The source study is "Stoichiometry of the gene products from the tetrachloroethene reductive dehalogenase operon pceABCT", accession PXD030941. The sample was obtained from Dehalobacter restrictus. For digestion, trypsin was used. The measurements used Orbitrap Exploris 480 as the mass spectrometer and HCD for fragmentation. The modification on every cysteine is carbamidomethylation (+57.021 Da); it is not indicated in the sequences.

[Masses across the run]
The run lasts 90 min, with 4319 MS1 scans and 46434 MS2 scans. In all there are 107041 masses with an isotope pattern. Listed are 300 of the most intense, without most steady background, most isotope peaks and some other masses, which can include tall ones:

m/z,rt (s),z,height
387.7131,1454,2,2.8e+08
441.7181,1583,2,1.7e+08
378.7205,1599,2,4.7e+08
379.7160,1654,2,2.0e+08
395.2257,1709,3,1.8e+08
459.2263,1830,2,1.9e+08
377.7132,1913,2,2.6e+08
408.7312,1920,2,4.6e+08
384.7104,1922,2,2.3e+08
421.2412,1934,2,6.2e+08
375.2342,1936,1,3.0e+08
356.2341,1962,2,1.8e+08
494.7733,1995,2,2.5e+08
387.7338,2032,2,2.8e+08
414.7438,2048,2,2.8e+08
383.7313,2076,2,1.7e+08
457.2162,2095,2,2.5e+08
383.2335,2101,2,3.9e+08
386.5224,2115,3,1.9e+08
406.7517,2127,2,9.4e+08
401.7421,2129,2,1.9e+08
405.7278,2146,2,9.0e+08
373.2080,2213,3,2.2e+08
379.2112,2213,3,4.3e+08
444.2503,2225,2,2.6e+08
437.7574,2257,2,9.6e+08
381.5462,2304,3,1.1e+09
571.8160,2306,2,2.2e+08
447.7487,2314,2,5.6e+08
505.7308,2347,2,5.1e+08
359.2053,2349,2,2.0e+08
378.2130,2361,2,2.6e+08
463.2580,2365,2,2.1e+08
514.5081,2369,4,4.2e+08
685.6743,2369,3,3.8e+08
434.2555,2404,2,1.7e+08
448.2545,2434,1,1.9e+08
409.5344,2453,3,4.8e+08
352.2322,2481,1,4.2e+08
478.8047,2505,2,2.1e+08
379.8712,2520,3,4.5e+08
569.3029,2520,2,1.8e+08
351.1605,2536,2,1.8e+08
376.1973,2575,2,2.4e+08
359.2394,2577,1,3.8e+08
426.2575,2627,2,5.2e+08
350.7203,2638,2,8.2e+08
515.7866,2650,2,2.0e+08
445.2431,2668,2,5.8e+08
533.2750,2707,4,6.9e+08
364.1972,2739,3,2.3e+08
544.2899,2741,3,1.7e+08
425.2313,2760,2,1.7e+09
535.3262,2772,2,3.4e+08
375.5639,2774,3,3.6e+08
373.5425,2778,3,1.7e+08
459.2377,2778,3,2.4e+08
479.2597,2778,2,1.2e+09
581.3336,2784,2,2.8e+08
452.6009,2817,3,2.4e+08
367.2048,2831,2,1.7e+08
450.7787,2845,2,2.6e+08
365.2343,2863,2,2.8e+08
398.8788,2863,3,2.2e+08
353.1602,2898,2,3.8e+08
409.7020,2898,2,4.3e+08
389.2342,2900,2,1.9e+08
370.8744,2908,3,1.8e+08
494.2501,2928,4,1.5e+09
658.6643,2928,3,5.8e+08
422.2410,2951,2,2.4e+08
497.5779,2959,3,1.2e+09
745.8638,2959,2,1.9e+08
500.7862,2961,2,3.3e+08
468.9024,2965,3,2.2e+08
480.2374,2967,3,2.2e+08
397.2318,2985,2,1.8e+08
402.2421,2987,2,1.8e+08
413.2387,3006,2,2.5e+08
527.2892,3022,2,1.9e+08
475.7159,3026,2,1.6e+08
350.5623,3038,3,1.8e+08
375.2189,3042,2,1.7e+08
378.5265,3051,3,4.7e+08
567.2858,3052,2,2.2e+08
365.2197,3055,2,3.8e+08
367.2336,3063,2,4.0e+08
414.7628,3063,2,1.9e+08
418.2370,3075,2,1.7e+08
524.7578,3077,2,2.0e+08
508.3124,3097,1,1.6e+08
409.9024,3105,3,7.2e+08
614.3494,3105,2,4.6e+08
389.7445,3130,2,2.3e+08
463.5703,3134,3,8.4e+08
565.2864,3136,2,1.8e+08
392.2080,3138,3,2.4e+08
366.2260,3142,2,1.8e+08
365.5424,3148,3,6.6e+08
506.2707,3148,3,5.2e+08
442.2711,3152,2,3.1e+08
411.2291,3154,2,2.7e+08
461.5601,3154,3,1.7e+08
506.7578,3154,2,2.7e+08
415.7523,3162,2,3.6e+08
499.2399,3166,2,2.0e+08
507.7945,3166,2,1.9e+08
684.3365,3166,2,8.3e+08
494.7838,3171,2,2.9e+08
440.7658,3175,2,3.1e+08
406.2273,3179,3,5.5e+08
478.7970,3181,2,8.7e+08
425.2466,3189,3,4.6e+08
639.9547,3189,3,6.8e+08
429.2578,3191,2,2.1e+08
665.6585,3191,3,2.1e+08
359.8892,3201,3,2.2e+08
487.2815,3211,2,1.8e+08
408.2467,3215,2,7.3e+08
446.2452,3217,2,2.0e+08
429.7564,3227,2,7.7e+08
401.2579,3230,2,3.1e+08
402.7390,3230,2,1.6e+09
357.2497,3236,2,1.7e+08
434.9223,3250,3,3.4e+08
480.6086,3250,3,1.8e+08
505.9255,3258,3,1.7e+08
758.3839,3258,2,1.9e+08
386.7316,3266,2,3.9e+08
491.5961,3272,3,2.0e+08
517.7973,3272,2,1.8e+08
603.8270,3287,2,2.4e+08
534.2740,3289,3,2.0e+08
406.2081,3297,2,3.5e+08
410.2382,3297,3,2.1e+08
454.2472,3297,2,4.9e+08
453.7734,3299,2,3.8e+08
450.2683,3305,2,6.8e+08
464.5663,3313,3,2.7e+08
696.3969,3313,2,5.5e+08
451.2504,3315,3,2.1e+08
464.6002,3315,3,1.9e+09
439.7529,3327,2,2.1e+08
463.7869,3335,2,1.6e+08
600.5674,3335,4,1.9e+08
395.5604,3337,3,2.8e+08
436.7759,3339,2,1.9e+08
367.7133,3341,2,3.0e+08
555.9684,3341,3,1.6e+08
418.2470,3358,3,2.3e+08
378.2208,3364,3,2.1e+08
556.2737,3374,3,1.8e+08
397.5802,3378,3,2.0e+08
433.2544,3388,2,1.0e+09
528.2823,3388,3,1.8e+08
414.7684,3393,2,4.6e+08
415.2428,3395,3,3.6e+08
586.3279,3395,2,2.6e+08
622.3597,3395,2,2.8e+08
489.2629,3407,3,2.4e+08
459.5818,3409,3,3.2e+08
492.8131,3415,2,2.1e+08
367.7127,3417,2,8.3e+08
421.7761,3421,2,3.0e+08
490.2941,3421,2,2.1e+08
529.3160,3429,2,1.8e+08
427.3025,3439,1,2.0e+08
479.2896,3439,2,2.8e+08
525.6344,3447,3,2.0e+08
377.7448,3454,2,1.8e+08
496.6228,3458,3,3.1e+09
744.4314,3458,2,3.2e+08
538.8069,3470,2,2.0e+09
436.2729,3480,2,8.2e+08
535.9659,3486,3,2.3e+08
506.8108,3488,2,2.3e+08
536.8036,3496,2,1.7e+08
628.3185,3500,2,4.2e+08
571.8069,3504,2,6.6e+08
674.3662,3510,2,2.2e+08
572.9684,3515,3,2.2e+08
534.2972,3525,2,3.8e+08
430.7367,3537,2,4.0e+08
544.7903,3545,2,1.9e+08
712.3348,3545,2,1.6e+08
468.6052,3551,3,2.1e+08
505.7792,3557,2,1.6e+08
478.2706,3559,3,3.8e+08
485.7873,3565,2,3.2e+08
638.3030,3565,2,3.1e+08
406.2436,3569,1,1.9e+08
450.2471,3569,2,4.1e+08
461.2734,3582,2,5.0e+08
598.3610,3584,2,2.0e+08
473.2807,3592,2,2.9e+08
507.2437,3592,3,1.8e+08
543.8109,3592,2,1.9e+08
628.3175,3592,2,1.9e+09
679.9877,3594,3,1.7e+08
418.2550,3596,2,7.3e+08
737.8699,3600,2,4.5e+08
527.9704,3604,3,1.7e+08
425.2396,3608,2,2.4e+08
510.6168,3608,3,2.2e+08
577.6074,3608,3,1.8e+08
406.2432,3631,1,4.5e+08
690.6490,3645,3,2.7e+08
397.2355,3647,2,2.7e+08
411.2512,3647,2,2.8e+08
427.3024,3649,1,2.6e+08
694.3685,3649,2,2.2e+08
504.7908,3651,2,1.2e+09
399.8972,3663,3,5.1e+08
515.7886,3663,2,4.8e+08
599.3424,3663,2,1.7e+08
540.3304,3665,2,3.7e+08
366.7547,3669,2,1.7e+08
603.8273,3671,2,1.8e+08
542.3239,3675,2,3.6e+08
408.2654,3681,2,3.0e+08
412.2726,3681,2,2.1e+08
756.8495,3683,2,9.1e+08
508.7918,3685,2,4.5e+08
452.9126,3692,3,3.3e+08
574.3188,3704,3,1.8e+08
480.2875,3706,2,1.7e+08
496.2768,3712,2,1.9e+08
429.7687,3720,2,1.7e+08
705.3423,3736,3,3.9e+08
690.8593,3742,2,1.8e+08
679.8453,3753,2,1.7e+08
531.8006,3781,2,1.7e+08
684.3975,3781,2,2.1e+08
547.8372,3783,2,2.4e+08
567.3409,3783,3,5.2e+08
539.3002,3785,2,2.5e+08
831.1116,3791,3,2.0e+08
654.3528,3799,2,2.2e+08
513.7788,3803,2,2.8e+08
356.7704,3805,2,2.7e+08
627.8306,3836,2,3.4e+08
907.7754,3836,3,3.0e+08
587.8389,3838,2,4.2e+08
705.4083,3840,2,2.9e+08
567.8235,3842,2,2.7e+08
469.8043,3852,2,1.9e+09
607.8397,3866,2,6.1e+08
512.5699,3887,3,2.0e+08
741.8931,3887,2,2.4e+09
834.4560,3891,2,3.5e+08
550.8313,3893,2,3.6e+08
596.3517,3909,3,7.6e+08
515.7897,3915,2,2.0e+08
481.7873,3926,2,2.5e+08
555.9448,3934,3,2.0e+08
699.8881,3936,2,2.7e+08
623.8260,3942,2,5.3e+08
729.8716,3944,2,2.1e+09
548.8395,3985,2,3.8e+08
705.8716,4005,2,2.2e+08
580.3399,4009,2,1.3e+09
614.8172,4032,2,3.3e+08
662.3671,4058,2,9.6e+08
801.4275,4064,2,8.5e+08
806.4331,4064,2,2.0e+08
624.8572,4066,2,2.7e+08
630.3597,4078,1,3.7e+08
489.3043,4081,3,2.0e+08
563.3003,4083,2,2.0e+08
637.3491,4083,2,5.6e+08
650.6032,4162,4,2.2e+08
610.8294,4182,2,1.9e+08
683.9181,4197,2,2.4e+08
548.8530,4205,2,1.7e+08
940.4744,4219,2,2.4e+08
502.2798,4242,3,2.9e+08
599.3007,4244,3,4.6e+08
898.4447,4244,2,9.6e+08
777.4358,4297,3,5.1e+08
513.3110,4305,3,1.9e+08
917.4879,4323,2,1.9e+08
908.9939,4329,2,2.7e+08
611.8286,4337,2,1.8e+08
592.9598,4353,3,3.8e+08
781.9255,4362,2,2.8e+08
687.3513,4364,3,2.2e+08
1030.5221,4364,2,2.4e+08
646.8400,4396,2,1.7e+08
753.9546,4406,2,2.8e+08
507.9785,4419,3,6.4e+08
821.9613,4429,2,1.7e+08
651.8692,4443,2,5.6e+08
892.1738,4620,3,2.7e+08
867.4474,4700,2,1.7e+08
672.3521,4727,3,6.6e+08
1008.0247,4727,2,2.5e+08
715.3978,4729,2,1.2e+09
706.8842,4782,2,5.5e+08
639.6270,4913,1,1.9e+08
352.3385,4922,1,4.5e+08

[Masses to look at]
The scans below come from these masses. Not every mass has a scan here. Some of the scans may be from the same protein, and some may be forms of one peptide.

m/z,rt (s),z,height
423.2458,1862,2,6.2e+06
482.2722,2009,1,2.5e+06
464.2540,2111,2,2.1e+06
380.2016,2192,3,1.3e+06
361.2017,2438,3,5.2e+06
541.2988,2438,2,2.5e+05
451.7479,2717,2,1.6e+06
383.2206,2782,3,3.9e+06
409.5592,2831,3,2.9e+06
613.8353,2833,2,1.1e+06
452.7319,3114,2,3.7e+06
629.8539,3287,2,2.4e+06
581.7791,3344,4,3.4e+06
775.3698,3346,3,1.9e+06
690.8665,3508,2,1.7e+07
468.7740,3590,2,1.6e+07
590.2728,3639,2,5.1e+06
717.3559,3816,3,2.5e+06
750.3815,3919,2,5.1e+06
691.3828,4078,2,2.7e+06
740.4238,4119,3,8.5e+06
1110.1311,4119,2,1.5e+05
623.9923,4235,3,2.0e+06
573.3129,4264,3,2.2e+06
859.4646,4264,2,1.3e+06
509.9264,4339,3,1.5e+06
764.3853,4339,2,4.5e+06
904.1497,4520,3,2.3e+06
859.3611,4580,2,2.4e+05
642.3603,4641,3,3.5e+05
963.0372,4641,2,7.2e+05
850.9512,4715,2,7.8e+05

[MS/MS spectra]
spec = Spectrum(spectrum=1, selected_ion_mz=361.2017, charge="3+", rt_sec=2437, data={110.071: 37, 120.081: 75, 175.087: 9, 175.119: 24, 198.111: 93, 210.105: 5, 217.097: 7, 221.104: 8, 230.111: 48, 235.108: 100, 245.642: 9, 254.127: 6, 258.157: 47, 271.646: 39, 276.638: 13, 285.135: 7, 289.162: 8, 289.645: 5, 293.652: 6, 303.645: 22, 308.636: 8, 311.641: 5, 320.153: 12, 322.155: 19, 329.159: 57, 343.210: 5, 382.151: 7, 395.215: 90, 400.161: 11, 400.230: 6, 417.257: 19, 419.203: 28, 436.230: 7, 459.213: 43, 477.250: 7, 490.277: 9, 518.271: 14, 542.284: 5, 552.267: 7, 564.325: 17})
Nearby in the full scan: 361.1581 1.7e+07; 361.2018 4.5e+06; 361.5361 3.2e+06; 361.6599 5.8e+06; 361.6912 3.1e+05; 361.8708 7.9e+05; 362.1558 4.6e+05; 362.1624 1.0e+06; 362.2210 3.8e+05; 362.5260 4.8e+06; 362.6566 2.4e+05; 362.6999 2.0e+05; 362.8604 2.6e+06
Fragment ions: 417.257 [y3], 564.325 [y4], 419.203 [b3], 210.105 [b3²⁺], 518.271 [b4], 400.230 [y3-NH3], 490.277 [a4], 120.081 [immonium F]
What it could be:
* FRDVFNRK (90%)
From: tRNA pseudouridine synthase A (truA, A0A857DMH0)

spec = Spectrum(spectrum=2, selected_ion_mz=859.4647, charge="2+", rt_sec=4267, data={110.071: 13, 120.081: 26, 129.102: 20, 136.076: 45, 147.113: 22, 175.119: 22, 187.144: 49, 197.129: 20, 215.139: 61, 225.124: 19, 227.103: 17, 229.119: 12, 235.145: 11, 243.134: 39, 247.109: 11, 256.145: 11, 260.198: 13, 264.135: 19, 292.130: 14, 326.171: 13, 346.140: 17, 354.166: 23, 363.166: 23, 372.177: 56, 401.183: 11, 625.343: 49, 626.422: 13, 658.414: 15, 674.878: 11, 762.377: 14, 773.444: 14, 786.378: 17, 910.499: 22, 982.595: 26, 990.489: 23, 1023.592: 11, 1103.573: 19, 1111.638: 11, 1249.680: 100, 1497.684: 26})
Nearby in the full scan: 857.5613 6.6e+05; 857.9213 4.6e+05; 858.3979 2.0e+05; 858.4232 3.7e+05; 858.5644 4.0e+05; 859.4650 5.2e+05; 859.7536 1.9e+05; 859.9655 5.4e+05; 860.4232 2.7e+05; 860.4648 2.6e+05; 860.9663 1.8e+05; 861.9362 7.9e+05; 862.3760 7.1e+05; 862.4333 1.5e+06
Fragment ions: 147.113 [y1], 982.595 [y9], 1111.638 [y10], 292.130 [b2], 363.166 [b3], 129.102 [y1-H2O], 346.140 [b3-NH3], 264.135 [a2], 136.076 [immonium Y]
What it could be:
* QYAMIEPLIVDAVQK (90%)
From: 3-methyl-2-oxobutanoate hydroxymethyltransferase (panB, A0A857DKQ3)

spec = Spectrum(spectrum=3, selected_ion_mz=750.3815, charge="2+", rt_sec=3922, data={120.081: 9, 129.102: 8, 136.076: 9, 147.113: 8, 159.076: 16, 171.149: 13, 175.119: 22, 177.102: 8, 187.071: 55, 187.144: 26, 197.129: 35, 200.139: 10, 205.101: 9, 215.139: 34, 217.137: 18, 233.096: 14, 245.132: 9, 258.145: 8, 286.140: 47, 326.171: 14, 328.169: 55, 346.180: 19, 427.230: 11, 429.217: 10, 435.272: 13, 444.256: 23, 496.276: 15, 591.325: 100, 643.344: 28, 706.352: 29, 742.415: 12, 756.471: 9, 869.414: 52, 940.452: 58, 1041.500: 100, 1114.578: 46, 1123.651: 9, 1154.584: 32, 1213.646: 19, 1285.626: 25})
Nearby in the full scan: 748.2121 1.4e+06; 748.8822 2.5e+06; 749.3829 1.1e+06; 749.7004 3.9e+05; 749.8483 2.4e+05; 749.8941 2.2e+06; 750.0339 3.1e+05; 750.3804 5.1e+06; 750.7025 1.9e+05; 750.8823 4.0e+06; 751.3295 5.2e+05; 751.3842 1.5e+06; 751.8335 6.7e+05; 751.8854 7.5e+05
Fragment ions: 175.119 [y1], 444.256 [y4], 591.325 [y5], 706.352 [y6], 869.414 [y7], 940.452 [y8], 1041.500 [y9], 1154.584 [y10], 1285.626 [y11], 215.139 [b2], 346.180 [b3], 427.230 [y4-NH3], 197.129 [b2-H2O], 328.169 [b3-H2O], 187.144 [a2], 205.101 [internal TM-CO], 217.137 [internal ML-CO], 233.096 [internal TM], 245.132 [internal ML], 120.081 [immonium F], 136.076 [immonium Y]
What it could be:
* ITMLTAYDFPTAR (99%)
From: 3-methyl-2-oxobutanoate hydroxymethyltransferase (panB, A0A857DKQ3)

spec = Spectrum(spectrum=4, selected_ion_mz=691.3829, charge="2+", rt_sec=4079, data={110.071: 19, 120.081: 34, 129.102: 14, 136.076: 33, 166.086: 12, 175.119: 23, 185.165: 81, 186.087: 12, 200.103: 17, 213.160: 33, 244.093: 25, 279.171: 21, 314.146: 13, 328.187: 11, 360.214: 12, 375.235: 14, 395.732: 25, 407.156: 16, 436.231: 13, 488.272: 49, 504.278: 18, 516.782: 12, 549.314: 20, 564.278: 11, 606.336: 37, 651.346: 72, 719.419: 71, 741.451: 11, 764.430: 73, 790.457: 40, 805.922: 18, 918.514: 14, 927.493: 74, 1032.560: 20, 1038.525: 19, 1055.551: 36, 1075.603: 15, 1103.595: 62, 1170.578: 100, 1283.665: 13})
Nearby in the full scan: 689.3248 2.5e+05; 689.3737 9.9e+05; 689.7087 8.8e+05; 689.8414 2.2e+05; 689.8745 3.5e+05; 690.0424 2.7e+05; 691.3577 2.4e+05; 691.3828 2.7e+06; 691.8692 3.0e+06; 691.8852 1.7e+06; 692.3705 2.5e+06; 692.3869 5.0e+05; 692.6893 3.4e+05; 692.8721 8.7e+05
Fragment ions: 166.086 [y1], 279.171 [y2], 436.231 [b4], 549.314 [b5], 606.336 [b6], 719.419 [b7], 360.214 [b7²⁺], 790.457 [b8], 395.732 [b8²⁺], 918.514 [b9], 488.272 [b10²⁺], 1032.560 [b11], 516.782 [b11²⁺], 1103.595 [b12], 1075.603 [a12], 186.087 [internal GGA], 314.146 [internal AQGG], 110.071 [immonium H], 120.081 [immonium F]
What it could be:
* HLNALGIAQGGAIF (99%)
From: Hotdog fold thioesterase (GQ588_13525, A0A857DKV4)

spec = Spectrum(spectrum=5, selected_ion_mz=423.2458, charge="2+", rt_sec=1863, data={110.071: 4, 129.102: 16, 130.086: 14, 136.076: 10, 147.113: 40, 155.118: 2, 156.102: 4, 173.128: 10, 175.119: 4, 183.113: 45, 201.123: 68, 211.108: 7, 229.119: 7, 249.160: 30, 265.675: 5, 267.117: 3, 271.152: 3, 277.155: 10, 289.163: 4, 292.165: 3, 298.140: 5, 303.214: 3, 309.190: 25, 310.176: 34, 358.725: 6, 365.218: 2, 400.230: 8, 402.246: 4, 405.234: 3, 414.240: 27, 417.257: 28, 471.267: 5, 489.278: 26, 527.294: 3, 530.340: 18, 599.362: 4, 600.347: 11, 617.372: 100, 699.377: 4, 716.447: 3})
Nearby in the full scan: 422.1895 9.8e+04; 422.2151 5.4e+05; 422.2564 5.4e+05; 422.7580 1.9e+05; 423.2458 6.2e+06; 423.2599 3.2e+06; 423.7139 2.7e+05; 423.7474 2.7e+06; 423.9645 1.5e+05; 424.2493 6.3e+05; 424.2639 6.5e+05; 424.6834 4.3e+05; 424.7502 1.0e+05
Fragment ions: 147.113 [y1], 303.214 [y2], 417.257 [y3], 530.340 [y4], 265.675 [y4²⁺], 617.372 [y5], 309.190 [y5²⁺], 716.447 [y6], 358.725 [y6²⁺], 229.119 [b2], 699.377 [b6], 129.102 [y1-H2O], 130.086 [y1-NH3], 400.230 [y3-NH3], 599.362 [y5-H2O], 600.347 [y5-NH3], 211.108 [b2-H2O], 298.140 [b3-H2O], 201.123 [a2], 414.240 [p-H2O²⁺], 271.152 [internal NR], 471.267 [internal SLNR]
What it could be:
* EVSLNRK (95%)
From: Hotdog fold thioesterase (GQ588_13525, A0A857DKV4)

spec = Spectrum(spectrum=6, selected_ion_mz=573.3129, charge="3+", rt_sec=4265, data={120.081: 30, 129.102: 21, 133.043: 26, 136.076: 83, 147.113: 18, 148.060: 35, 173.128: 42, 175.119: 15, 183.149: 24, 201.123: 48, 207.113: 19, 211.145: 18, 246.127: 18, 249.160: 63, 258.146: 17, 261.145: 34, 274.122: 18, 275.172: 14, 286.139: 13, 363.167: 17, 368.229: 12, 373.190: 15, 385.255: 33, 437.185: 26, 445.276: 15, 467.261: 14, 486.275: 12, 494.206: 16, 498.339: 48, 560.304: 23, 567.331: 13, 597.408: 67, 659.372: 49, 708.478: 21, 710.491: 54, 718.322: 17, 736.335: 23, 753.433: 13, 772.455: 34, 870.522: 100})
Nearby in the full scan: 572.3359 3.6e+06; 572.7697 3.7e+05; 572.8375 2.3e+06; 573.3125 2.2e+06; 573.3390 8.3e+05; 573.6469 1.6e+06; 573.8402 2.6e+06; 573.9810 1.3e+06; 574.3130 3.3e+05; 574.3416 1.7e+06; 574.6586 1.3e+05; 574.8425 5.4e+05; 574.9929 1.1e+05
Fragment ions: 147.113 [y1], 275.172 [y2], 445.276 [y4], 560.304 [y5], 659.372 [y6], 772.455 [y7], 363.167 [b3], 494.206 [b4], 736.335 [b6], 129.102 [y1-H2O], 258.146 [y2-NH3], 274.122 [b2-H2O], 718.322 [b6-H2O], 286.139 [internal VDA], 136.076 [immonium Y]
What it could be:
* QYAMIEPLIVDAVQK (99%)
From: 3-methyl-2-oxobutanoate hydroxymethyltransferase (panB, A0A857DKQ3)

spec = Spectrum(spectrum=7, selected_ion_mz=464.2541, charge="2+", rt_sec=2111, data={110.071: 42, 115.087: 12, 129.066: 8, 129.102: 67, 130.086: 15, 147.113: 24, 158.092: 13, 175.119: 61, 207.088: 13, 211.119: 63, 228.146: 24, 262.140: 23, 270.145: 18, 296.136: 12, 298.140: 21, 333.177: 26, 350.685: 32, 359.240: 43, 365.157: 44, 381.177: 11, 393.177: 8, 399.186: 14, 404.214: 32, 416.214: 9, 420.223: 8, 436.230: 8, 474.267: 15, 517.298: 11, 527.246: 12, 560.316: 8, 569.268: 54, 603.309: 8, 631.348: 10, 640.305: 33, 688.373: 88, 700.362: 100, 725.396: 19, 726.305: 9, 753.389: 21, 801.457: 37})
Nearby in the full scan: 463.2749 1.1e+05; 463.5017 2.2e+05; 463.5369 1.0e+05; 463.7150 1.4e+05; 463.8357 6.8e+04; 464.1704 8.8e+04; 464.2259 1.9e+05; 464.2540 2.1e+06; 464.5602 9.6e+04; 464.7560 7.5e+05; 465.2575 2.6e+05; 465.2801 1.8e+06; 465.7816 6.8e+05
Fragment ions: 175.119 [y1], 359.240 [y3], 474.267 [y4], 603.309 [y5], 700.362 [y6], 350.685 [y6²⁺], 228.146 [b2], 569.268 [b5], 640.305 [b6], 753.389 [b7], 158.092 [y1-NH3], 420.223 [y7-NH3²⁺], 211.119 [b2-NH3], 436.230 [b4-H2O], 725.396 [a7]
What it could be:
* ARPEDALR (99%)
From: 3-methyl-2-oxobutanoate hydroxymethyltransferase (panB, A0A857DKQ3)

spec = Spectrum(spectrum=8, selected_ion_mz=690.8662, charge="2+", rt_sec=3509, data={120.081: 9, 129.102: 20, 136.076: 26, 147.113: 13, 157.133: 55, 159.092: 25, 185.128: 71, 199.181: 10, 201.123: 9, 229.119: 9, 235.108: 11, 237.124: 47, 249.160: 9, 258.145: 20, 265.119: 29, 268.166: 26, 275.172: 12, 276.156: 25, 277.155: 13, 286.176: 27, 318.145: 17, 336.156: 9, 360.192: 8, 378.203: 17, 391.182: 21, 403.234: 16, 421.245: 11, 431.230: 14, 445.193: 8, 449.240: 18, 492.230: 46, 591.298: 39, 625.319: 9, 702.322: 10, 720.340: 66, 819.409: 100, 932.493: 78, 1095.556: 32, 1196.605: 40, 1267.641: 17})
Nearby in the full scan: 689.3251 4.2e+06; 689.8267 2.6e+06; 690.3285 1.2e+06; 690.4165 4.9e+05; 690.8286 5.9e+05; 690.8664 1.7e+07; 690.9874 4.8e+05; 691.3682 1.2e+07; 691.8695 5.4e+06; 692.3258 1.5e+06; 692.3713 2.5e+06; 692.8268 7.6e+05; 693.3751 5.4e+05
Fragment ions: 147.113 [y1], 276.156 [y2], 391.182 [y3], 492.230 [y4], 591.298 [y5], 720.340 [y6], 819.409 [y7], 932.493 [y8], 1095.556 [y9], 1196.605 [y10], 1267.641 [y11], 185.128 [b2], 286.176 [b3], 449.240 [b4], 129.102 [y1-H2O], 258.145 [y2-H2O], 625.319 [y11-H2O²⁺], 268.166 [b3-H2O], 431.230 [b4-H2O], 157.133 [a2], 421.245 [a4], 201.123 [internal VT], 229.119 [internal VE], 237.124 [internal TY-CO], 249.160 [internal YL-CO], 265.119 [internal TY], 277.155 [internal YL], 318.145 [internal ATY-H2O], 336.156 [internal ATY], 360.192 [internal TYL-H2O], 378.203 [internal TYL], 445.193 [internal EVTD], 136.076 [immonium Y]
What it could be:
* IATYLVEVTDEK (99%)
From: Hotdog fold thioesterase (GQ588_13525, A0A857DKV4)

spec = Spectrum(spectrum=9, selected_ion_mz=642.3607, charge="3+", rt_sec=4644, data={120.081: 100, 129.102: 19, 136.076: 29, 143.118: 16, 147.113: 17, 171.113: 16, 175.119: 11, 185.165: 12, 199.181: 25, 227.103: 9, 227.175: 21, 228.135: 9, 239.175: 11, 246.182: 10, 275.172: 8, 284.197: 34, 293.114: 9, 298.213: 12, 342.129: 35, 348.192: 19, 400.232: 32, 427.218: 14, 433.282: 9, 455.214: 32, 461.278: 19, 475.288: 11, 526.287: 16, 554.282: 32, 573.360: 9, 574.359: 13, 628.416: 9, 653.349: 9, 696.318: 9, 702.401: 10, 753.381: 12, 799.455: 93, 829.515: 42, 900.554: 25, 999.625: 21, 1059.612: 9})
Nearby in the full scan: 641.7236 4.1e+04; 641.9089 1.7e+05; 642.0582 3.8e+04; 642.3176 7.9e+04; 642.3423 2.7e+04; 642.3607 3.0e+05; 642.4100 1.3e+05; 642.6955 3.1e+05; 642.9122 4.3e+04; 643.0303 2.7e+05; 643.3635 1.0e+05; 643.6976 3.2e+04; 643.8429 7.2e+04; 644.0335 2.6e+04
Fragment ions: 147.113 [y1], 246.182 [y2], 573.360 [y5], 702.401 [y6], 799.455 [y7], 400.232 [y7²⁺], 1059.612 [y9], 227.175 [b2], 298.213 [b3], 461.278 [b4], 574.359 [b5], 129.102 [y1-H2O], 199.181 [a2], 433.282 [a4], 227.103 [internal PE], 293.114 [internal YE], 342.129 [internal PED], 348.192 [internal LAY], 455.214 [internal LPED], 554.282 [internal PEDIV], 653.349 [internal PEDIVV], 120.081 [immonium F], 136.076 [immonium Y]
What it could be:
* ILAYLYEFLPEDIVVK (99%)
From: tRNA pseudouridine synthase A (truA, A0A857DMH0)
Probably mixed in: GLIVAGLLASLAGK (2+, m/z 641.91): 171.113 [b2], 275.172 [y3], 284.197 [b3], 475.288 [y5], 829.515 [y9], 900.554 [y10], 999.625 [y11]

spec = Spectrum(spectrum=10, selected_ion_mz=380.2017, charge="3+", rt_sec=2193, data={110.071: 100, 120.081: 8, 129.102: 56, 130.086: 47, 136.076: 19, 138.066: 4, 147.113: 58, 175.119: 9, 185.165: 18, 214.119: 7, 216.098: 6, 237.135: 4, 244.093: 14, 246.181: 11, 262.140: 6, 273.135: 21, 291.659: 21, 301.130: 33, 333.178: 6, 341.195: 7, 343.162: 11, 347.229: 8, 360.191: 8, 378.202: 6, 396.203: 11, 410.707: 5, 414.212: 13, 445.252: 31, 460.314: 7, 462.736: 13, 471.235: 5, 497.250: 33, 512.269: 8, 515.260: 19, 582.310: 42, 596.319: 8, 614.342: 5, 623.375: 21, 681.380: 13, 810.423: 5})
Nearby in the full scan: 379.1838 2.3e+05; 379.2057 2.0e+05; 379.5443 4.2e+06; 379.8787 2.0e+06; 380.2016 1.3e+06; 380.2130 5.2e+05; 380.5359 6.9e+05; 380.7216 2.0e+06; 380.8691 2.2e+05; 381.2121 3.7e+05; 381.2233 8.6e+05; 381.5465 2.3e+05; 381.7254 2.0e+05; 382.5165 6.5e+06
Fragment ions: 147.113 [y1], 262.140 [y2], 333.178 [y3], 129.102 [y1-H2O], 130.086 [y1-NH3], 414.212 [internal YHL], 515.260 [internal TYHL], 110.071 [immonium H], 136.076 [immonium Y]
What it could be:
* KYTYHLADK (45%)
* something unlisted (55%)
From: tRNA pseudouridine synthase A (truA, A0A857DMH0), if the peptide is right
Probably mixed in: IVNEVHGVNR (3+, m/z 379.54): 175.119 [y1], 445.252 [y4], 582.310 [y5], 681.380 [y6], 810.423 [y7]

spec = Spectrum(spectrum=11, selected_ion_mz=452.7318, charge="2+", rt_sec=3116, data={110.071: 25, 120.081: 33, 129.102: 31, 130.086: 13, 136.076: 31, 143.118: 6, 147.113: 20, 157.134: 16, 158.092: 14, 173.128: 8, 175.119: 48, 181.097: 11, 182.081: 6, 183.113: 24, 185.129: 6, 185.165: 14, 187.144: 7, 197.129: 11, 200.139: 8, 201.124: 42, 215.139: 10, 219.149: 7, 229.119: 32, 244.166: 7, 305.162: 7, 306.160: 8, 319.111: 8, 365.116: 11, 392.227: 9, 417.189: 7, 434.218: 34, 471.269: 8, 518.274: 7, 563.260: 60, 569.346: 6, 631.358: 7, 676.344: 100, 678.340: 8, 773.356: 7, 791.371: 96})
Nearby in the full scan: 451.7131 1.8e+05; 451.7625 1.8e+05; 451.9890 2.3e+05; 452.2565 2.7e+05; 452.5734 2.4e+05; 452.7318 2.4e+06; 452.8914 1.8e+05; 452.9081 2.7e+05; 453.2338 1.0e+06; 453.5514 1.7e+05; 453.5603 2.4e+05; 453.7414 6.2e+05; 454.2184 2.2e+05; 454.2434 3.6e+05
Fragment ions: 175.119 [y1], 306.160 [y2], 434.218 [y3], 563.260 [y4], 676.344 [y5], 791.371 [y6], 229.119 [b2], 158.092 [y1-NH3], 417.189 [y3-NH3], 773.356 [y6-H2O], 201.124 [a2]
What it could be:
* LDLEQMR (99%)
From: tRNA pseudouridine synthase A (truA, A0A857DMH0)

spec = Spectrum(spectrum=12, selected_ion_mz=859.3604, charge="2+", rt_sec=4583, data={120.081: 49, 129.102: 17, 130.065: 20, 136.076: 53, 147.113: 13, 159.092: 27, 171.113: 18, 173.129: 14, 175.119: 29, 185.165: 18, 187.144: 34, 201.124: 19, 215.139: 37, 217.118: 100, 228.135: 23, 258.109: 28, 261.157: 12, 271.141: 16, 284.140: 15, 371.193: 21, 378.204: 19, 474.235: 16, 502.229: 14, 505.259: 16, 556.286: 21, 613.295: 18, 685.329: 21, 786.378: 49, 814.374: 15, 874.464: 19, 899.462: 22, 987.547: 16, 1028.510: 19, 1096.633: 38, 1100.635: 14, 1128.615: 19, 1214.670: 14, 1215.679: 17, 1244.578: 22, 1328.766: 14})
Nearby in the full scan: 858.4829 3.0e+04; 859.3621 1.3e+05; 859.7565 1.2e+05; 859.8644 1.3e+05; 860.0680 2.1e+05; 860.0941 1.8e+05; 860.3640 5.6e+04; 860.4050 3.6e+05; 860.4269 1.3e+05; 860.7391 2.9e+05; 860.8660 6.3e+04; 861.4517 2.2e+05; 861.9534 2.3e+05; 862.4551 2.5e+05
Fragment ions: -
What it could be: none found
A peptide near this m/z would explain some peaks: TLYVGNLPWSTTSEELTEYFAR (3+, m/z 859.76): 175.119 [y1], 215.139 [b2], 378.204 [b3], 556.286 [y4], 685.329 [y5], 786.378 [y6], 899.462 [y7], 1028.510 [y8], 1244.578 [y10]

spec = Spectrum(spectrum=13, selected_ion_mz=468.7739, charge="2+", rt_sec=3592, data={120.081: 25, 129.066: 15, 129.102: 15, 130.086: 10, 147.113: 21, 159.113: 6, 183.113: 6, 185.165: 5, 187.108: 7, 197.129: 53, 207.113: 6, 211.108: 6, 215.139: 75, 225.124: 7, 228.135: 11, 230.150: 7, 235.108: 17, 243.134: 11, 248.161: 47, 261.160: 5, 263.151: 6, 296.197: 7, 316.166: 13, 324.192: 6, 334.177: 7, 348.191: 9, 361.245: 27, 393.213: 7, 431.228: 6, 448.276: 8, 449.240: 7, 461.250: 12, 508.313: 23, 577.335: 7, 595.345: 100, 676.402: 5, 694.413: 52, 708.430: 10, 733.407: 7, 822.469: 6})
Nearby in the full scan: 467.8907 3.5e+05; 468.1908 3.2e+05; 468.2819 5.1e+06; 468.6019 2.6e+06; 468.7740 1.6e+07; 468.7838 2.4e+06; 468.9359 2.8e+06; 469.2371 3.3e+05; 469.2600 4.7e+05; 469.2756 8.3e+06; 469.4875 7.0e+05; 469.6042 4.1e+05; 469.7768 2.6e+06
Fragment ions: 147.113 [y1], 248.161 [y2], 361.245 [y3], 508.313 [y4], 595.345 [y5], 694.413 [y6], 243.134 [b2], 129.102 [y1-H2O], 130.086 [y1-NH3], 230.150 [y2-H2O], 577.335 [y5-H2O], 676.402 [y6-H2O], 225.124 [b2-H2O], 324.192 [b3-H2O], 215.139 [a2], 159.113 [internal VS-CO], 187.108 [internal VS], 207.113 [internal SF-CO], 235.108 [internal SF], 261.160 [internal FL], 316.166 [internal VSF-H2O], 334.177 [internal VSF], 348.191 [internal SFL], 449.240 [internal SFLT], 120.081 [immonium F]
What it could be:
* EIVSFLTK (99%)
From: 3-methyl-2-oxobutanoate hydroxymethyltransferase (panB, A0A857DKQ3)

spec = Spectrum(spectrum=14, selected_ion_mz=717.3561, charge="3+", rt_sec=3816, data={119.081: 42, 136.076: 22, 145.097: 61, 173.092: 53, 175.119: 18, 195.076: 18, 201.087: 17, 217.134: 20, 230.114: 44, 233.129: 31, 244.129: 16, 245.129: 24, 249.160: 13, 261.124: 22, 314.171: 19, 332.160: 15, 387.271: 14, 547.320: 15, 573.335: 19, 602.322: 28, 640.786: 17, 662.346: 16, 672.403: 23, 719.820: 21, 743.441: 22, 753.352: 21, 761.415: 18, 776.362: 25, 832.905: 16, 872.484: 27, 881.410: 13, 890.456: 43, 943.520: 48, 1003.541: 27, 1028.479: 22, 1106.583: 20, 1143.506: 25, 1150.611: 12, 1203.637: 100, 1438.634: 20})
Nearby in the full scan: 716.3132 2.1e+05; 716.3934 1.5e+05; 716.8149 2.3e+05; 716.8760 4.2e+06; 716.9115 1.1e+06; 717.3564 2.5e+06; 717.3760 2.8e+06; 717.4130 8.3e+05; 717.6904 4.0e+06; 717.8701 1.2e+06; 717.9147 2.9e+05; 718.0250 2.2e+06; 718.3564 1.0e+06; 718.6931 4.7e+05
Fragment ions: 175.119 [y1], 753.352 [y6], 881.410 [y7], 1028.479 [y8], 1143.506 [y9], 640.786 [y10²⁺], 1438.634 [y12], 719.820 [y12²⁺], 776.362 [y13²⁺], 832.905 [y14²⁺], 173.092 [b2], 244.129 [b3], 145.097 [a2], 314.171 [internal AEL]
What it could be:
* TAAELLIGTHDFQSFTNER (99%)
From: tRNA pseudouridine synthase A (truA, A0A857DMH0)
Probably mixed in: DAPFIEVDGTTLR (2+, m/z 717.37): 547.320 [y5], 662.346 [y6], 761.415 [y7], 890.456 [y8], 1003.541 [y9], 1150.611 [y10]

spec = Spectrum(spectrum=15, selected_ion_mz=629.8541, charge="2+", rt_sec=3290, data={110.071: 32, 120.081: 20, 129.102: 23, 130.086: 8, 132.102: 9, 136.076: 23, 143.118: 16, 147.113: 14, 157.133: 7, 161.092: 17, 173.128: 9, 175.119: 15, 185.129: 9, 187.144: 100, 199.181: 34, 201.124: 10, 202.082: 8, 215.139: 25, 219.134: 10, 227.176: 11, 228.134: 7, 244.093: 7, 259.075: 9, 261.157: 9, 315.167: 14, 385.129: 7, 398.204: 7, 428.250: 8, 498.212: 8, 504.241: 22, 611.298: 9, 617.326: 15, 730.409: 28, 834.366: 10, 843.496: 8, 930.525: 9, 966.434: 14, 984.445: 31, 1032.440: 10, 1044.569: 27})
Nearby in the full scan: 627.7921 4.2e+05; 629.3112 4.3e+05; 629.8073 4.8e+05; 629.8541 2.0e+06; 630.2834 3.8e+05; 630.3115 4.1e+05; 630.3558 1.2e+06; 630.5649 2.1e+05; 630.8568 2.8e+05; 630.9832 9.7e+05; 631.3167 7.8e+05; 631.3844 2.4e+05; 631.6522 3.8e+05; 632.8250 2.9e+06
Fragment ions: 147.113 [y1], 261.157 [y2], 504.241 [y4], 617.326 [y5], 730.409 [y6], 843.496 [y7], 930.525 [y8], 1044.569 [y9], 215.139 [b2], 129.102 [y1-H2O], 130.086 [y1-NH3], 398.204 [b4-H2O], 187.144 [a2], 173.128 [internal SI-CO], 199.181 [internal IL-CO], 201.124 [internal SI], 202.082 [internal NS], 227.176 [internal IL], 228.134 [internal IN], 244.093 [internal NE], 315.167 [internal INS], 428.250 [internal INSI]
What it could be:
* TINSILINENK (99%)
From: tRNA pseudouridine synthase A (truA, A0A857DMH0)

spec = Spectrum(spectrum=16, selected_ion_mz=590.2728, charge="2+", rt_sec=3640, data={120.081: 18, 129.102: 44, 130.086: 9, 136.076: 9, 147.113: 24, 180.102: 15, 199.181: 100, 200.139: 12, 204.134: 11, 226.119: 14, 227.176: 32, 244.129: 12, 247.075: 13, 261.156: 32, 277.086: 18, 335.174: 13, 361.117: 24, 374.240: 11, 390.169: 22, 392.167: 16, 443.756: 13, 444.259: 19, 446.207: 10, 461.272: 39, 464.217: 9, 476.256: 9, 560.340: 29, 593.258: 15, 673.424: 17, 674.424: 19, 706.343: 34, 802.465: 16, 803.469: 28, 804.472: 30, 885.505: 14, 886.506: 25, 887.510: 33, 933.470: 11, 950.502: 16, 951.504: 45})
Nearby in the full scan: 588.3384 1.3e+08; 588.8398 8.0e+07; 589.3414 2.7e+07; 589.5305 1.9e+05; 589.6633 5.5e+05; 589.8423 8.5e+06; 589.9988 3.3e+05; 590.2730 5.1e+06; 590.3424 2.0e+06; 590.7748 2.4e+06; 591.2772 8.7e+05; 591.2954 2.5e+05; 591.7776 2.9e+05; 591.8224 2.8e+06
Fragment ions: 147.113 [y1], 204.134 [y2], 335.174 [y3], 464.217 [y4], 593.258 [y5], 706.343 [y6], 933.470 [y8], 247.075 [b2], 361.117 [b3], 129.102 [y1-H2O], 130.086 [y1-NH3], 446.207 [y4-H2O]
What it could be:
* MDNILEEMGK (99%)
From: Hotdog fold thioesterase (GQ588_13525, A0A857DKV4)

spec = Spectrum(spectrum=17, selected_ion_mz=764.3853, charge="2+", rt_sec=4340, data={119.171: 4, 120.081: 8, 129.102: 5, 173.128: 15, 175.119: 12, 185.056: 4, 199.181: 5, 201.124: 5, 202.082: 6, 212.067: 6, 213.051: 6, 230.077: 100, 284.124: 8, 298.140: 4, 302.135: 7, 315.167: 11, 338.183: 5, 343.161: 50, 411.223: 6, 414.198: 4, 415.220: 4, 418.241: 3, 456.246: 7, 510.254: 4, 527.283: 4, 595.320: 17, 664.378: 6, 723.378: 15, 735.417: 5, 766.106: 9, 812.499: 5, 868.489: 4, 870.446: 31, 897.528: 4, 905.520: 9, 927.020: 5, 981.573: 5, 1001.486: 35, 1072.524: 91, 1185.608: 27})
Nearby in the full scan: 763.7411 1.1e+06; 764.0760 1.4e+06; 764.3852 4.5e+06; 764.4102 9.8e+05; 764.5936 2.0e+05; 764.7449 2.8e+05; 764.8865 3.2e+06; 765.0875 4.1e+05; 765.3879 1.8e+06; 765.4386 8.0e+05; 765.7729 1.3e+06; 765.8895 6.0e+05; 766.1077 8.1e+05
Fragment ions: 175.119 [y1], 338.183 [y2], 595.320 [y5], 723.378 [y6], 870.446 [y7], 1001.486 [y8], 1072.524 [y9], 1185.608 [y10], 230.077 [b2], 343.161 [b3], 456.246 [b4], 527.283 [b5], 212.067 [b2-H2O], 213.051 [b2-NH3], 510.254 [b5-NH3], 202.082 [a2], 315.167 [a3], 173.128 [internal TV-CO], 201.124 [internal TV], 120.081 [immonium F]
What it could be:
* DNLIAMFQGTVYR (99%)
From: Hotdog fold thioesterase (GQ588_13525, A0A857DKV4)

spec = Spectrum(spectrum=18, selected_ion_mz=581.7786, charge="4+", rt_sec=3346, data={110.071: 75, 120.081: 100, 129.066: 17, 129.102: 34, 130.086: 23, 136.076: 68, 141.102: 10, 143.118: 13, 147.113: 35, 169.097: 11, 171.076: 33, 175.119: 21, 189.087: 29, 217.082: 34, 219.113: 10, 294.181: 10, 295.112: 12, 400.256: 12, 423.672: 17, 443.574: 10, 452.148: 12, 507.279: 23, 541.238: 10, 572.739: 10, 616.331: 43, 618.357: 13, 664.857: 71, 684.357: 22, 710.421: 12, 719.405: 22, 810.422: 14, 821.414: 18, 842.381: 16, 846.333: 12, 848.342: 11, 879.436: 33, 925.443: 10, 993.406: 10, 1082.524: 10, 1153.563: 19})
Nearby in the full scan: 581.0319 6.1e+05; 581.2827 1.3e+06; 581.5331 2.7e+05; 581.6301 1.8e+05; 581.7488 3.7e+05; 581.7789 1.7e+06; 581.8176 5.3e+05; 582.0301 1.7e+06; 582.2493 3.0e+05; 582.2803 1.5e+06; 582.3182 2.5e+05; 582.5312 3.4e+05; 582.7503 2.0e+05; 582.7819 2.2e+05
Fragment ions: 147.113 [y1], 294.181 [y2], 684.357 [y6], 821.414 [y7], 1082.524 [y9], 1153.563 [y10], 217.082 [b2], 129.102 [y1-H2O], 130.086 [y1-NH3], 189.087 [a2], 129.066 [internal AG], 110.071 [immonium H], 120.081 [immonium F], 136.076 [immonium Y]
What it could be:
* TDAGVHAENYIANFHTTSTFK (90%)
From: tRNA pseudouridine synthase A (truA, A0A857DMH0)

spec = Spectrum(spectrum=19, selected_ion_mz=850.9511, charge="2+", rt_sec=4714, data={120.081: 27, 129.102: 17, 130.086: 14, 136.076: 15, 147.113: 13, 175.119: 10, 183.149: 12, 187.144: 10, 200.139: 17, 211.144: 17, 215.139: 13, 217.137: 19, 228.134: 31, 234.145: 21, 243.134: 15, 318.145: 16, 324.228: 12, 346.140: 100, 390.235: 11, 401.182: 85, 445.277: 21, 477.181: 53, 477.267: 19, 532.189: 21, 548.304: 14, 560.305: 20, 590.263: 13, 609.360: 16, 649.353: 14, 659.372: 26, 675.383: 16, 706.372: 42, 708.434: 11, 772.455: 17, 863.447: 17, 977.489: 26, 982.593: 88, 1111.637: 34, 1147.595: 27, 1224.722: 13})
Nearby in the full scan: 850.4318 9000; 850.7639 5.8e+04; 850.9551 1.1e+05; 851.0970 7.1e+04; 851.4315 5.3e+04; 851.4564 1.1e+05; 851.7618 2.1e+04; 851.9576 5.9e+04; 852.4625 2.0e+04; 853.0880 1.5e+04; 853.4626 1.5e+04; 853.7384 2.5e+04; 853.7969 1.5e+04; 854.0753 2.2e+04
Relative to scan 2, this peptide measures about 17.03 Da lighter. The peaks in common include scan 2's y1, y9 and y10. Moved by the same mass: that scan's b3 to 346.140.
Fragment ions: 147.113 [y1], 445.277 [y4], 560.305 [y5], 659.372 [y6], 772.455 [y7], 982.593 [y9], 1111.637 [y10], 1224.722 [y11], 346.140 [b3], 477.181 [b4], 590.263 [b5], 129.102 [y1-H2O], 130.086 [y1-NH3], 318.145 [a3], 183.149 [internal PL-CO], 200.139 [internal VQ-CO], 211.144 [internal PL], 215.139 [internal IE-CO], 228.134 [internal VQ], 243.134 [internal IE], 324.228 [internal PLI], 609.360 [internal PLIVDA], 136.076 [immonium Y]
What it could be:
* (pyro)-QYAMIEPLIVDAVQK (99%)
From: 3-methyl-2-oxobutanoate hydroxymethyltransferase (panB, A0A857DKQ3)

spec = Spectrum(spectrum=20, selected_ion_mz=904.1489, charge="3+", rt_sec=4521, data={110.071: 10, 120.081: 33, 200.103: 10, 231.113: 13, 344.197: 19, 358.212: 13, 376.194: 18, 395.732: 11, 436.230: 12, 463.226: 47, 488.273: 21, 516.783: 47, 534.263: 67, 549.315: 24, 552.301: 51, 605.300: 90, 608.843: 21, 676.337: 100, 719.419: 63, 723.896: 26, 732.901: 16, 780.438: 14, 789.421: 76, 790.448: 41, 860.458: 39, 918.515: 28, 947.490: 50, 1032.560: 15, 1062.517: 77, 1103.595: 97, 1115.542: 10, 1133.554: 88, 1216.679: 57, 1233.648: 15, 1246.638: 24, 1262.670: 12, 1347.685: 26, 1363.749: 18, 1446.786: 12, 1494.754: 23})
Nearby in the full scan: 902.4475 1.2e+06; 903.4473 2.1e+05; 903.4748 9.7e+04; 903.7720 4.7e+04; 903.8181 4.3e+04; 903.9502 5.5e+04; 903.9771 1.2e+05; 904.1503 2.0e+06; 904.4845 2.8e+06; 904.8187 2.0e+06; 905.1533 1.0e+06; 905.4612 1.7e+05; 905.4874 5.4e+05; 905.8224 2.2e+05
Compared with scan 4, the neutral mass is about 1328.67 Da heavier. Recurring here: that scan's b5, b7, b8²⁺, b9, b10²⁺, b11, b11²⁺ and b12. Shifted by that mass: scan 4's y1 to 1494.754 (y15 here).
Fragment ions: 376.194 [y3], 463.226 [y4], 534.263 [y5], 605.300 [y6], 676.337 [y7], 789.421 [y8], 860.458 [y9], 947.490 [y10], 1062.517 [y11], 1133.554 [y12], 1246.638 [y13], 1347.685 [y14], 1494.754 [y15], 436.230 [b4], 549.315 [b5], 719.419 [b7], 395.732 [b8²⁺], 918.515 [b9], 488.273 [b10²⁺], 1032.560 [b11], 516.783 [b11²⁺], 1103.595 [b12], 552.301 [b12²⁺], 1216.679 [b13], 608.843 [b13²⁺], 1363.749 [b14], 732.901 [b15²⁺], 1115.542 [y12-H2O], 1446.786 [b15-H2O], 723.896 [b15-H2O²⁺], 780.438 [b16-H2O²⁺], 200.103 [internal AQ], 110.071 [immonium H], 120.081 [immonium F]
What it could be:
* HLNALGIAQGGAIFTLADSALAAASNSR (99%)
From: Hotdog fold thioesterase (GQ588_13525, A0A857DKV4)

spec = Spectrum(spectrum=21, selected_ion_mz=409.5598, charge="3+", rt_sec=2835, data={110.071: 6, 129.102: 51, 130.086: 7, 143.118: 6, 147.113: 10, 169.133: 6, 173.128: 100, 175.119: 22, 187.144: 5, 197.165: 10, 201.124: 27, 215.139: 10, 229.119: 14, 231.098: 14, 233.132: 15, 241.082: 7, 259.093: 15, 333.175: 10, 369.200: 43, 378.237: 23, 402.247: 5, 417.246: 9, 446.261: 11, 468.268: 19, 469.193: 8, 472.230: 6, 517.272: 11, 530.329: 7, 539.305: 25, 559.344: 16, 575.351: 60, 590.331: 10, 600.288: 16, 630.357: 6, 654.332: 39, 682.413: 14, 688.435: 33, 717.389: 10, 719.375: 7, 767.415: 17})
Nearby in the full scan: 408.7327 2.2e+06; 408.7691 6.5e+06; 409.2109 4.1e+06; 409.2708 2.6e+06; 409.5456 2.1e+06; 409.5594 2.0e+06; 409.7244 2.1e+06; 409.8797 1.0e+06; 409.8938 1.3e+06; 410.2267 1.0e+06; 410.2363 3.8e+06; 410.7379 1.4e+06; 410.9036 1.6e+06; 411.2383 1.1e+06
Fragment ions: 147.113 [y1], 417.246 [y4], 530.329 [y5], 472.230 [b3], 600.288 [b5], 129.102 [y1-H2O], 130.086 [y1-NH3], 201.124 [y2-NH3]
What it could be:
* RWEAGPLAQAK (90%)
From: tRNA pseudouridine synthase A (truA, A0A857DMH0)

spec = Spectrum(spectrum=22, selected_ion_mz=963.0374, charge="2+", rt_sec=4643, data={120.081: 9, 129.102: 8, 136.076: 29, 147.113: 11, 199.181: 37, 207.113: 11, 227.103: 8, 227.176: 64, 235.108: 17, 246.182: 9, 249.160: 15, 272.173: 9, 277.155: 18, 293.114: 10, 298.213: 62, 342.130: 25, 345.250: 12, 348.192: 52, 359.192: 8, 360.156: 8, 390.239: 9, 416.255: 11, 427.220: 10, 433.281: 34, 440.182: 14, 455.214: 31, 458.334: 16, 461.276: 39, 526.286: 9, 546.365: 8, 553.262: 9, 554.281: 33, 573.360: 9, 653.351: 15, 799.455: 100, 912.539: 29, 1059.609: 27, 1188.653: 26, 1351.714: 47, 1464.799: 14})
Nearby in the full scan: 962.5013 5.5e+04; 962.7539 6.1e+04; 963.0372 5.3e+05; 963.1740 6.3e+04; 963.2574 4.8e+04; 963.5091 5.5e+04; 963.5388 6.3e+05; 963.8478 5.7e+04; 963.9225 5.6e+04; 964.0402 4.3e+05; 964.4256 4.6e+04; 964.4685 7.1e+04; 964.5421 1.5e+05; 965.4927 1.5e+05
The same neutral mass as scan 9, at another charge and at about the same time. Shared peaks include scan 9's b2, b3, b4, y1, y2, y5, y7 and y9.
Fragment ions: 147.113 [y1], 246.182 [y2], 345.250 [y3], 458.334 [y4], 573.360 [y5], 799.455 [y7], 912.539 [y8], 1059.609 [y9], 1188.653 [y10], 1351.714 [y11], 1464.799 [y12], 227.176 [b2], 298.213 [b3], 461.276 [b4], 129.102 [y1-H2O], 199.181 [a2], 433.281 [a4], 207.113 [internal AY-CO], 227.103 [internal PE], 235.108 [internal AY], 249.160 [internal YL-CO], 277.155 [internal YL], 293.114 [internal YE], 342.130 [internal PED], 348.192 [internal LAY], 440.182 [internal YEF], 455.214 [internal LPED], 553.262 [internal LYEF], 554.281 [internal PEDIV], 653.351 [internal PEDIVV], 120.081 [immonium F], 136.076 [immonium Y]
What it could be:
* ILAYLYEFLPEDIVVK (99%)
From: tRNA pseudouridine synthase A (truA, A0A857DMH0)

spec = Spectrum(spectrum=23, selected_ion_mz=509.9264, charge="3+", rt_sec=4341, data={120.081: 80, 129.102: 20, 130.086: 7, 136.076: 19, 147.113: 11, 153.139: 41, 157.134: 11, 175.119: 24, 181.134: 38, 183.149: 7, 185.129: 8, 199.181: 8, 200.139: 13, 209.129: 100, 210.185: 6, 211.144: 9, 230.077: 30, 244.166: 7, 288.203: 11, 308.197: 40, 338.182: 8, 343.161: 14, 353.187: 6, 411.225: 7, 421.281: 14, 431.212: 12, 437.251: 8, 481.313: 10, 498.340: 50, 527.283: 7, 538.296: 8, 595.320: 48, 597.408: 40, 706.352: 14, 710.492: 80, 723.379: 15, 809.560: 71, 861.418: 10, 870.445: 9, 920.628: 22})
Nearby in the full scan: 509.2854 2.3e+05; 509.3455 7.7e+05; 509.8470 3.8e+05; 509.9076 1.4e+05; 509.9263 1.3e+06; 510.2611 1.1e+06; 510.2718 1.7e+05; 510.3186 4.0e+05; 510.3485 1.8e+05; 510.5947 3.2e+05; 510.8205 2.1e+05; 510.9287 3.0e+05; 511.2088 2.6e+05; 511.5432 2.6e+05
The same neutral mass as scan 17, in a different charge state and at about the same time. Recurring here: that scan's b2, b3, b5, y1, y2, y5, y6 and y7.
Fragment ions: 175.119 [y1], 338.182 [y2], 437.251 [y3], 538.296 [y4], 595.320 [y5], 723.379 [y6], 870.445 [y7], 230.077 [b2], 343.161 [b3], 527.283 [b5], 706.352 [y6-NH3], 353.187 [y6-H2O²⁺], 120.081 [immonium F], 136.076 [immonium Y]
What it could be:
* DNLIAMFQGTVYR (99%)
From: Hotdog fold thioesterase (GQ588_13525, A0A857DKV4)

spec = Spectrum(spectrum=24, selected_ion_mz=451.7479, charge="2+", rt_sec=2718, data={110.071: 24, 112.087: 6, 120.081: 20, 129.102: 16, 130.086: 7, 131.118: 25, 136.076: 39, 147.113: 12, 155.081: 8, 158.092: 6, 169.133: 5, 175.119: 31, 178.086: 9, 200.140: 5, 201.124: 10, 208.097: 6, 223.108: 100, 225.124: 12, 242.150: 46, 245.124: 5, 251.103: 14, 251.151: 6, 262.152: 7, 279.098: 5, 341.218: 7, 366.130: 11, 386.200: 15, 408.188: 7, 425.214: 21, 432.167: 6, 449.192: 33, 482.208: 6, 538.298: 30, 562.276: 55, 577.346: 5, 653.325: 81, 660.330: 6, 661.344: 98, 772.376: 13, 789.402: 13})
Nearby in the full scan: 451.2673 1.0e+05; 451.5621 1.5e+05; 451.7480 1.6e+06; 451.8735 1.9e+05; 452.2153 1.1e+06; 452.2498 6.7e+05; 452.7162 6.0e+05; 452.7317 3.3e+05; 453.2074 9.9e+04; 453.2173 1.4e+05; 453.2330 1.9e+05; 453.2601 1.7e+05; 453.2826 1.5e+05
Fragment ions: 175.119 [y1], 449.192 [y4], 562.276 [y5], 661.344 [y6], 789.402 [y7], 242.150 [b2], 341.218 [b3], 158.092 [y1-NH3], 432.167 [y4-NH3], 772.376 [y7-NH3], 225.124 [b2-NH3], 112.087 [immonium R-NH3]
What it could be:
* IQVIGCGR (99%)
From: tRNA pseudouridine synthase A (truA, A0A857DMH0)

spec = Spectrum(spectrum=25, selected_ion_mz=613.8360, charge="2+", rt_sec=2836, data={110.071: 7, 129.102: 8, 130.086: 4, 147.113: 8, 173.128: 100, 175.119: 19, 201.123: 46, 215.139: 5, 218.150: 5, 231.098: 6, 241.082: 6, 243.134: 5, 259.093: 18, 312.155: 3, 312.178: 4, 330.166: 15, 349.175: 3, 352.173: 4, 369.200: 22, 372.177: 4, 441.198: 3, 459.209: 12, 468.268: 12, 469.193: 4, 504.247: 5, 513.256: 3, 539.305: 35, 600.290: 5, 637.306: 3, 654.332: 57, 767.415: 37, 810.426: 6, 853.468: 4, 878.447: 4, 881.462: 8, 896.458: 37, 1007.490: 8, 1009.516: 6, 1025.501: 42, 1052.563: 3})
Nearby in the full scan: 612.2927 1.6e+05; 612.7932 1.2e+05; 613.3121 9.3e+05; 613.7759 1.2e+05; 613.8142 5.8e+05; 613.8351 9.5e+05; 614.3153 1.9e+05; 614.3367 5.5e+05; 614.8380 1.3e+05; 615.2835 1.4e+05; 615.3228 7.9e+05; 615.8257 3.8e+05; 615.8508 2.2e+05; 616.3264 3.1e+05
Fragment ions: -
What it could be: unassigned

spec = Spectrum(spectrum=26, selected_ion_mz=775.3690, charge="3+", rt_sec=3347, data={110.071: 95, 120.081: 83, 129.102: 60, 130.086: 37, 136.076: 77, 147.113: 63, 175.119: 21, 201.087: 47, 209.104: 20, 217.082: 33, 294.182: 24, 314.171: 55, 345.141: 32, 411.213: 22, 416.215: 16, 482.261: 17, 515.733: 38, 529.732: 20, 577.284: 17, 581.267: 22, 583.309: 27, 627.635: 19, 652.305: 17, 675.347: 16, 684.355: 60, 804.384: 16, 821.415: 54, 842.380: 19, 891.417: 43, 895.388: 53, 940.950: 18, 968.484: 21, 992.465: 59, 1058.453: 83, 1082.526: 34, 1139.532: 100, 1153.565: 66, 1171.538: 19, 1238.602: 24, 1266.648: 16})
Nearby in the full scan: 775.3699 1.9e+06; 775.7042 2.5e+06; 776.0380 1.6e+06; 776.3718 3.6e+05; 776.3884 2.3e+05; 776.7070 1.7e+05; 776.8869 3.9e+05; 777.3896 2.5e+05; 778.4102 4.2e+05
Same neutral mass as scan 18, at another charge and at about the same time. Shared peaks include that scan's b2, y1, y2, y6, y7, y9 and y10.
Fragment ions: 147.113 [y1], 294.182 [y2], 482.261 [y4], 583.309 [y5], 684.355 [y6], 821.415 [y7], 411.213 [y7²⁺], 968.484 [y8], 1082.526 [y9], 1153.565 [y10], 577.284 [y10²⁺], 1266.648 [y11], 940.950 [y16²⁺], 217.082 [b2], 345.141 [b4], 581.267 [b6], 652.305 [b7], 895.388 [b9], 1058.453 [b10], 529.732 [b10²⁺], 1171.538 [b11], 129.102 [y1-H2O], 130.086 [y1-NH3], 804.384 [y7-NH3], 201.087 [internal AE], 209.104 [internal HA], 110.071 [immonium H], 120.081 [immonium F], 136.076 [immonium Y]
What it could be:
* TDAGVHAENYIANFHTTSTFK (99%)
From: tRNA pseudouridine synthase A (truA, A0A857DMH0)

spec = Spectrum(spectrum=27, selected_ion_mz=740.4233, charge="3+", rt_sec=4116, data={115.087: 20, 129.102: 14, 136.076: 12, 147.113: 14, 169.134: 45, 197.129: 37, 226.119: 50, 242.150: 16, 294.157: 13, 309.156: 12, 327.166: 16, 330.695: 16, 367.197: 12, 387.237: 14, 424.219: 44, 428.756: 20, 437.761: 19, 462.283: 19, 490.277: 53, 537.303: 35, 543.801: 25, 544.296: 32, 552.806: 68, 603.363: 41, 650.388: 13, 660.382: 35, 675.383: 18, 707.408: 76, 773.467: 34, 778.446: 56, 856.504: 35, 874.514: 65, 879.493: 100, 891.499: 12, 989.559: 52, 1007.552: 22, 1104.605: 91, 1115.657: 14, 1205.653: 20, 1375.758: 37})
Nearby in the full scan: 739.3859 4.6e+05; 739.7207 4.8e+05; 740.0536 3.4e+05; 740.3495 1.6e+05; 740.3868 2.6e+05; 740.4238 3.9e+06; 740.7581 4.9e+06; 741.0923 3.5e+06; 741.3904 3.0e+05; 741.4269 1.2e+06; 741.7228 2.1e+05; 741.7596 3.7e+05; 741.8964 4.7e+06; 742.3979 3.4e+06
Fragment ions: 147.113 [y1], 367.197 [y3], 424.219 [y4], 537.303 [y5], 650.388 [y6], 707.408 [y7], 778.446 [y8], 879.493 [y9], 1007.552 [y10], 1104.605 [y11], 552.806 [y11²⁺], 1205.653 [y12], 1375.758 [y14], 891.499 [y18²⁺], 989.559 [y20²⁺], 242.150 [b3], 1115.657 [b12], 129.102 [y1-H2O], 543.801 [y11-H2O²⁺], 544.296 [y11-NH3²⁺], 169.134 [internal PV-CO], 197.129 [internal PV], 226.119 [internal PQ], 294.157 [internal VGH], 309.156 [internal TPQ-H2O], 327.166 [internal TPQ], 490.277 [internal PVVGH], 603.363 [internal PVVGHI], 136.076 [immonium Y]
What it could be:
* AGIPVVGHIGLTPQTAGLLGGYK (99%)
From: 3-methyl-2-oxobutanoate hydroxymethyltransferase (panB, A0A857DKQ3)

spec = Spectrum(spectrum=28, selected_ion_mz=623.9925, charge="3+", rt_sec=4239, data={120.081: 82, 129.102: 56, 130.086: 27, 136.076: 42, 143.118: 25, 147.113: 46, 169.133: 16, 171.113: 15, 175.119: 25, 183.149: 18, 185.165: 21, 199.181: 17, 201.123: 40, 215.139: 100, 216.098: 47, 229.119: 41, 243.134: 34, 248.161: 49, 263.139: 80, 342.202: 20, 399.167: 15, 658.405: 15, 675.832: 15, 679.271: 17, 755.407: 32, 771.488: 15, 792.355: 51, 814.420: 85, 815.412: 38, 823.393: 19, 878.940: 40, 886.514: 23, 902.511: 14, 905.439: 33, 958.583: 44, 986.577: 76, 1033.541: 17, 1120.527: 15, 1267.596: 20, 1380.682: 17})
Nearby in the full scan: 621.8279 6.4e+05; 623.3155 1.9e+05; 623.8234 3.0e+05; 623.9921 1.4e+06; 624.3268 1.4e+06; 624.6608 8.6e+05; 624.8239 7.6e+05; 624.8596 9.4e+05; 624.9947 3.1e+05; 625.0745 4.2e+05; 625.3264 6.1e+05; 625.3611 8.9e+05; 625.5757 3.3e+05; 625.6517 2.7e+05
Fragment ions: 147.113 [y1], 248.161 [y2], 814.420 [y14²⁺], 878.940 [y15²⁺], 243.134 [b2], 129.102 [y1-H2O], 130.086 [y1-NH3], 215.139 [a2], 342.202 [internal EIV], 120.081 [immonium F], 136.076 [immonium Y]
What it could be:
* LEGGEEYREIVSFLTK (90%)
From: 3-methyl-2-oxobutanoate hydroxymethyltransferase (panB, A0A857DKQ3)

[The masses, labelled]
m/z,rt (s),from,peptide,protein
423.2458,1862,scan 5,EVSLNRK,Hotdog fold thioesterase (A0A857DKV4)
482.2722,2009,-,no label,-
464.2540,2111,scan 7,ARPEDALR,panB
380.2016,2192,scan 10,KYTYHLADK (only a guess),"truA, if the peptide is right"
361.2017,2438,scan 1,FRDVFNRK,truA
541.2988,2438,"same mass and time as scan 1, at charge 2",FRDVFNRK,truA
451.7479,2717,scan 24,IQVIGCGR,truA
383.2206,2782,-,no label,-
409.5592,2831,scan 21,RWEAGPLAQAK,truA
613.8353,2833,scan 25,no label,-
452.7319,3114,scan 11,LDLEQMR,truA
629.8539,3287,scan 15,TINSILINENK,truA
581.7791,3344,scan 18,TDAGVHAENYIANFHTTSTFK,truA
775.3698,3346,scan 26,TDAGVHAENYIANFHTTSTFK,truA
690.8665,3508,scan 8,IATYLVEVTDEK,Hotdog fold thioesterase (A0A857DKV4)
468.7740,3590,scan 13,EIVSFLTK,panB
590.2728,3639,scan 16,MDNILEEMGK,Hotdog fold thioesterase (A0A857DKV4)
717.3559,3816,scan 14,TAAELLIGTHDFQSFTNER,truA
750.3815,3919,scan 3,ITMLTAYDFPTAR,panB
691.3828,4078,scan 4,HLNALGIAQGGAIF,Hotdog fold thioesterase (A0A857DKV4)
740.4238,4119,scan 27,AGIPVVGHIGLTPQTAGLLGGYK,panB
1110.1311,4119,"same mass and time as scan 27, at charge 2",AGIPVVGHIGLTPQTAGLLGGYK,panB
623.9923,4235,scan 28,LEGGEEYREIVSFLTK,panB
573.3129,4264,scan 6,QYAMIEPLIVDAVQK,panB
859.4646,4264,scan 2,QYAMIEPLIVDAVQK,panB
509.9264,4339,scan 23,DNLIAMFQGTVYR,Hotdog fold thioesterase (A0A857DKV4)
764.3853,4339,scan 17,DNLIAMFQGTVYR,Hotdog fold thioesterase (A0A857DKV4)
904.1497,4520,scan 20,HLNALGIAQGGAIFTLADSALAAASNSR,Hotdog fold thioesterase (A0A857DKV4)
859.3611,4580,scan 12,no label,-
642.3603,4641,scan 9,ILAYLYEFLPEDIVVK,truA
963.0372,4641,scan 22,ILAYLYEFLPEDIVVK,truA
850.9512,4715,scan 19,(pyro)-QYAMIEPLIVDAVQK,panB

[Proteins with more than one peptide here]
- Scans 1, 9, 11, 14, 15, 18, 21, 22, 24 and 26: 8 peptides of tRNA pseudouridine synthase A (truA, A0A857DMH0). These scans cover residues 39-67, 71-86, 115-122, 131-156, 164-174 and 220-230 of its 239 residues. Scan 10 may belong here too.
- Scans 2, 3, 6, 7, 13, 19, 27 and 28: 6 peptides of 3-methyl-2-oxobutanoate hydroxymethyltransferase (panB, A0A857DKQ3). These scans cover residues 18-30, 90-97, 113-151 and 232-246 of its 274 residues.
- Scans 4, 5, 8, 16, 17, 20 and 23: 6 peptides of Hotdog fold thioesterase (GQ588_13525, A0A857DKV4). These scans cover residues 1-10, 39-66 and 94-125 of its 127 residues.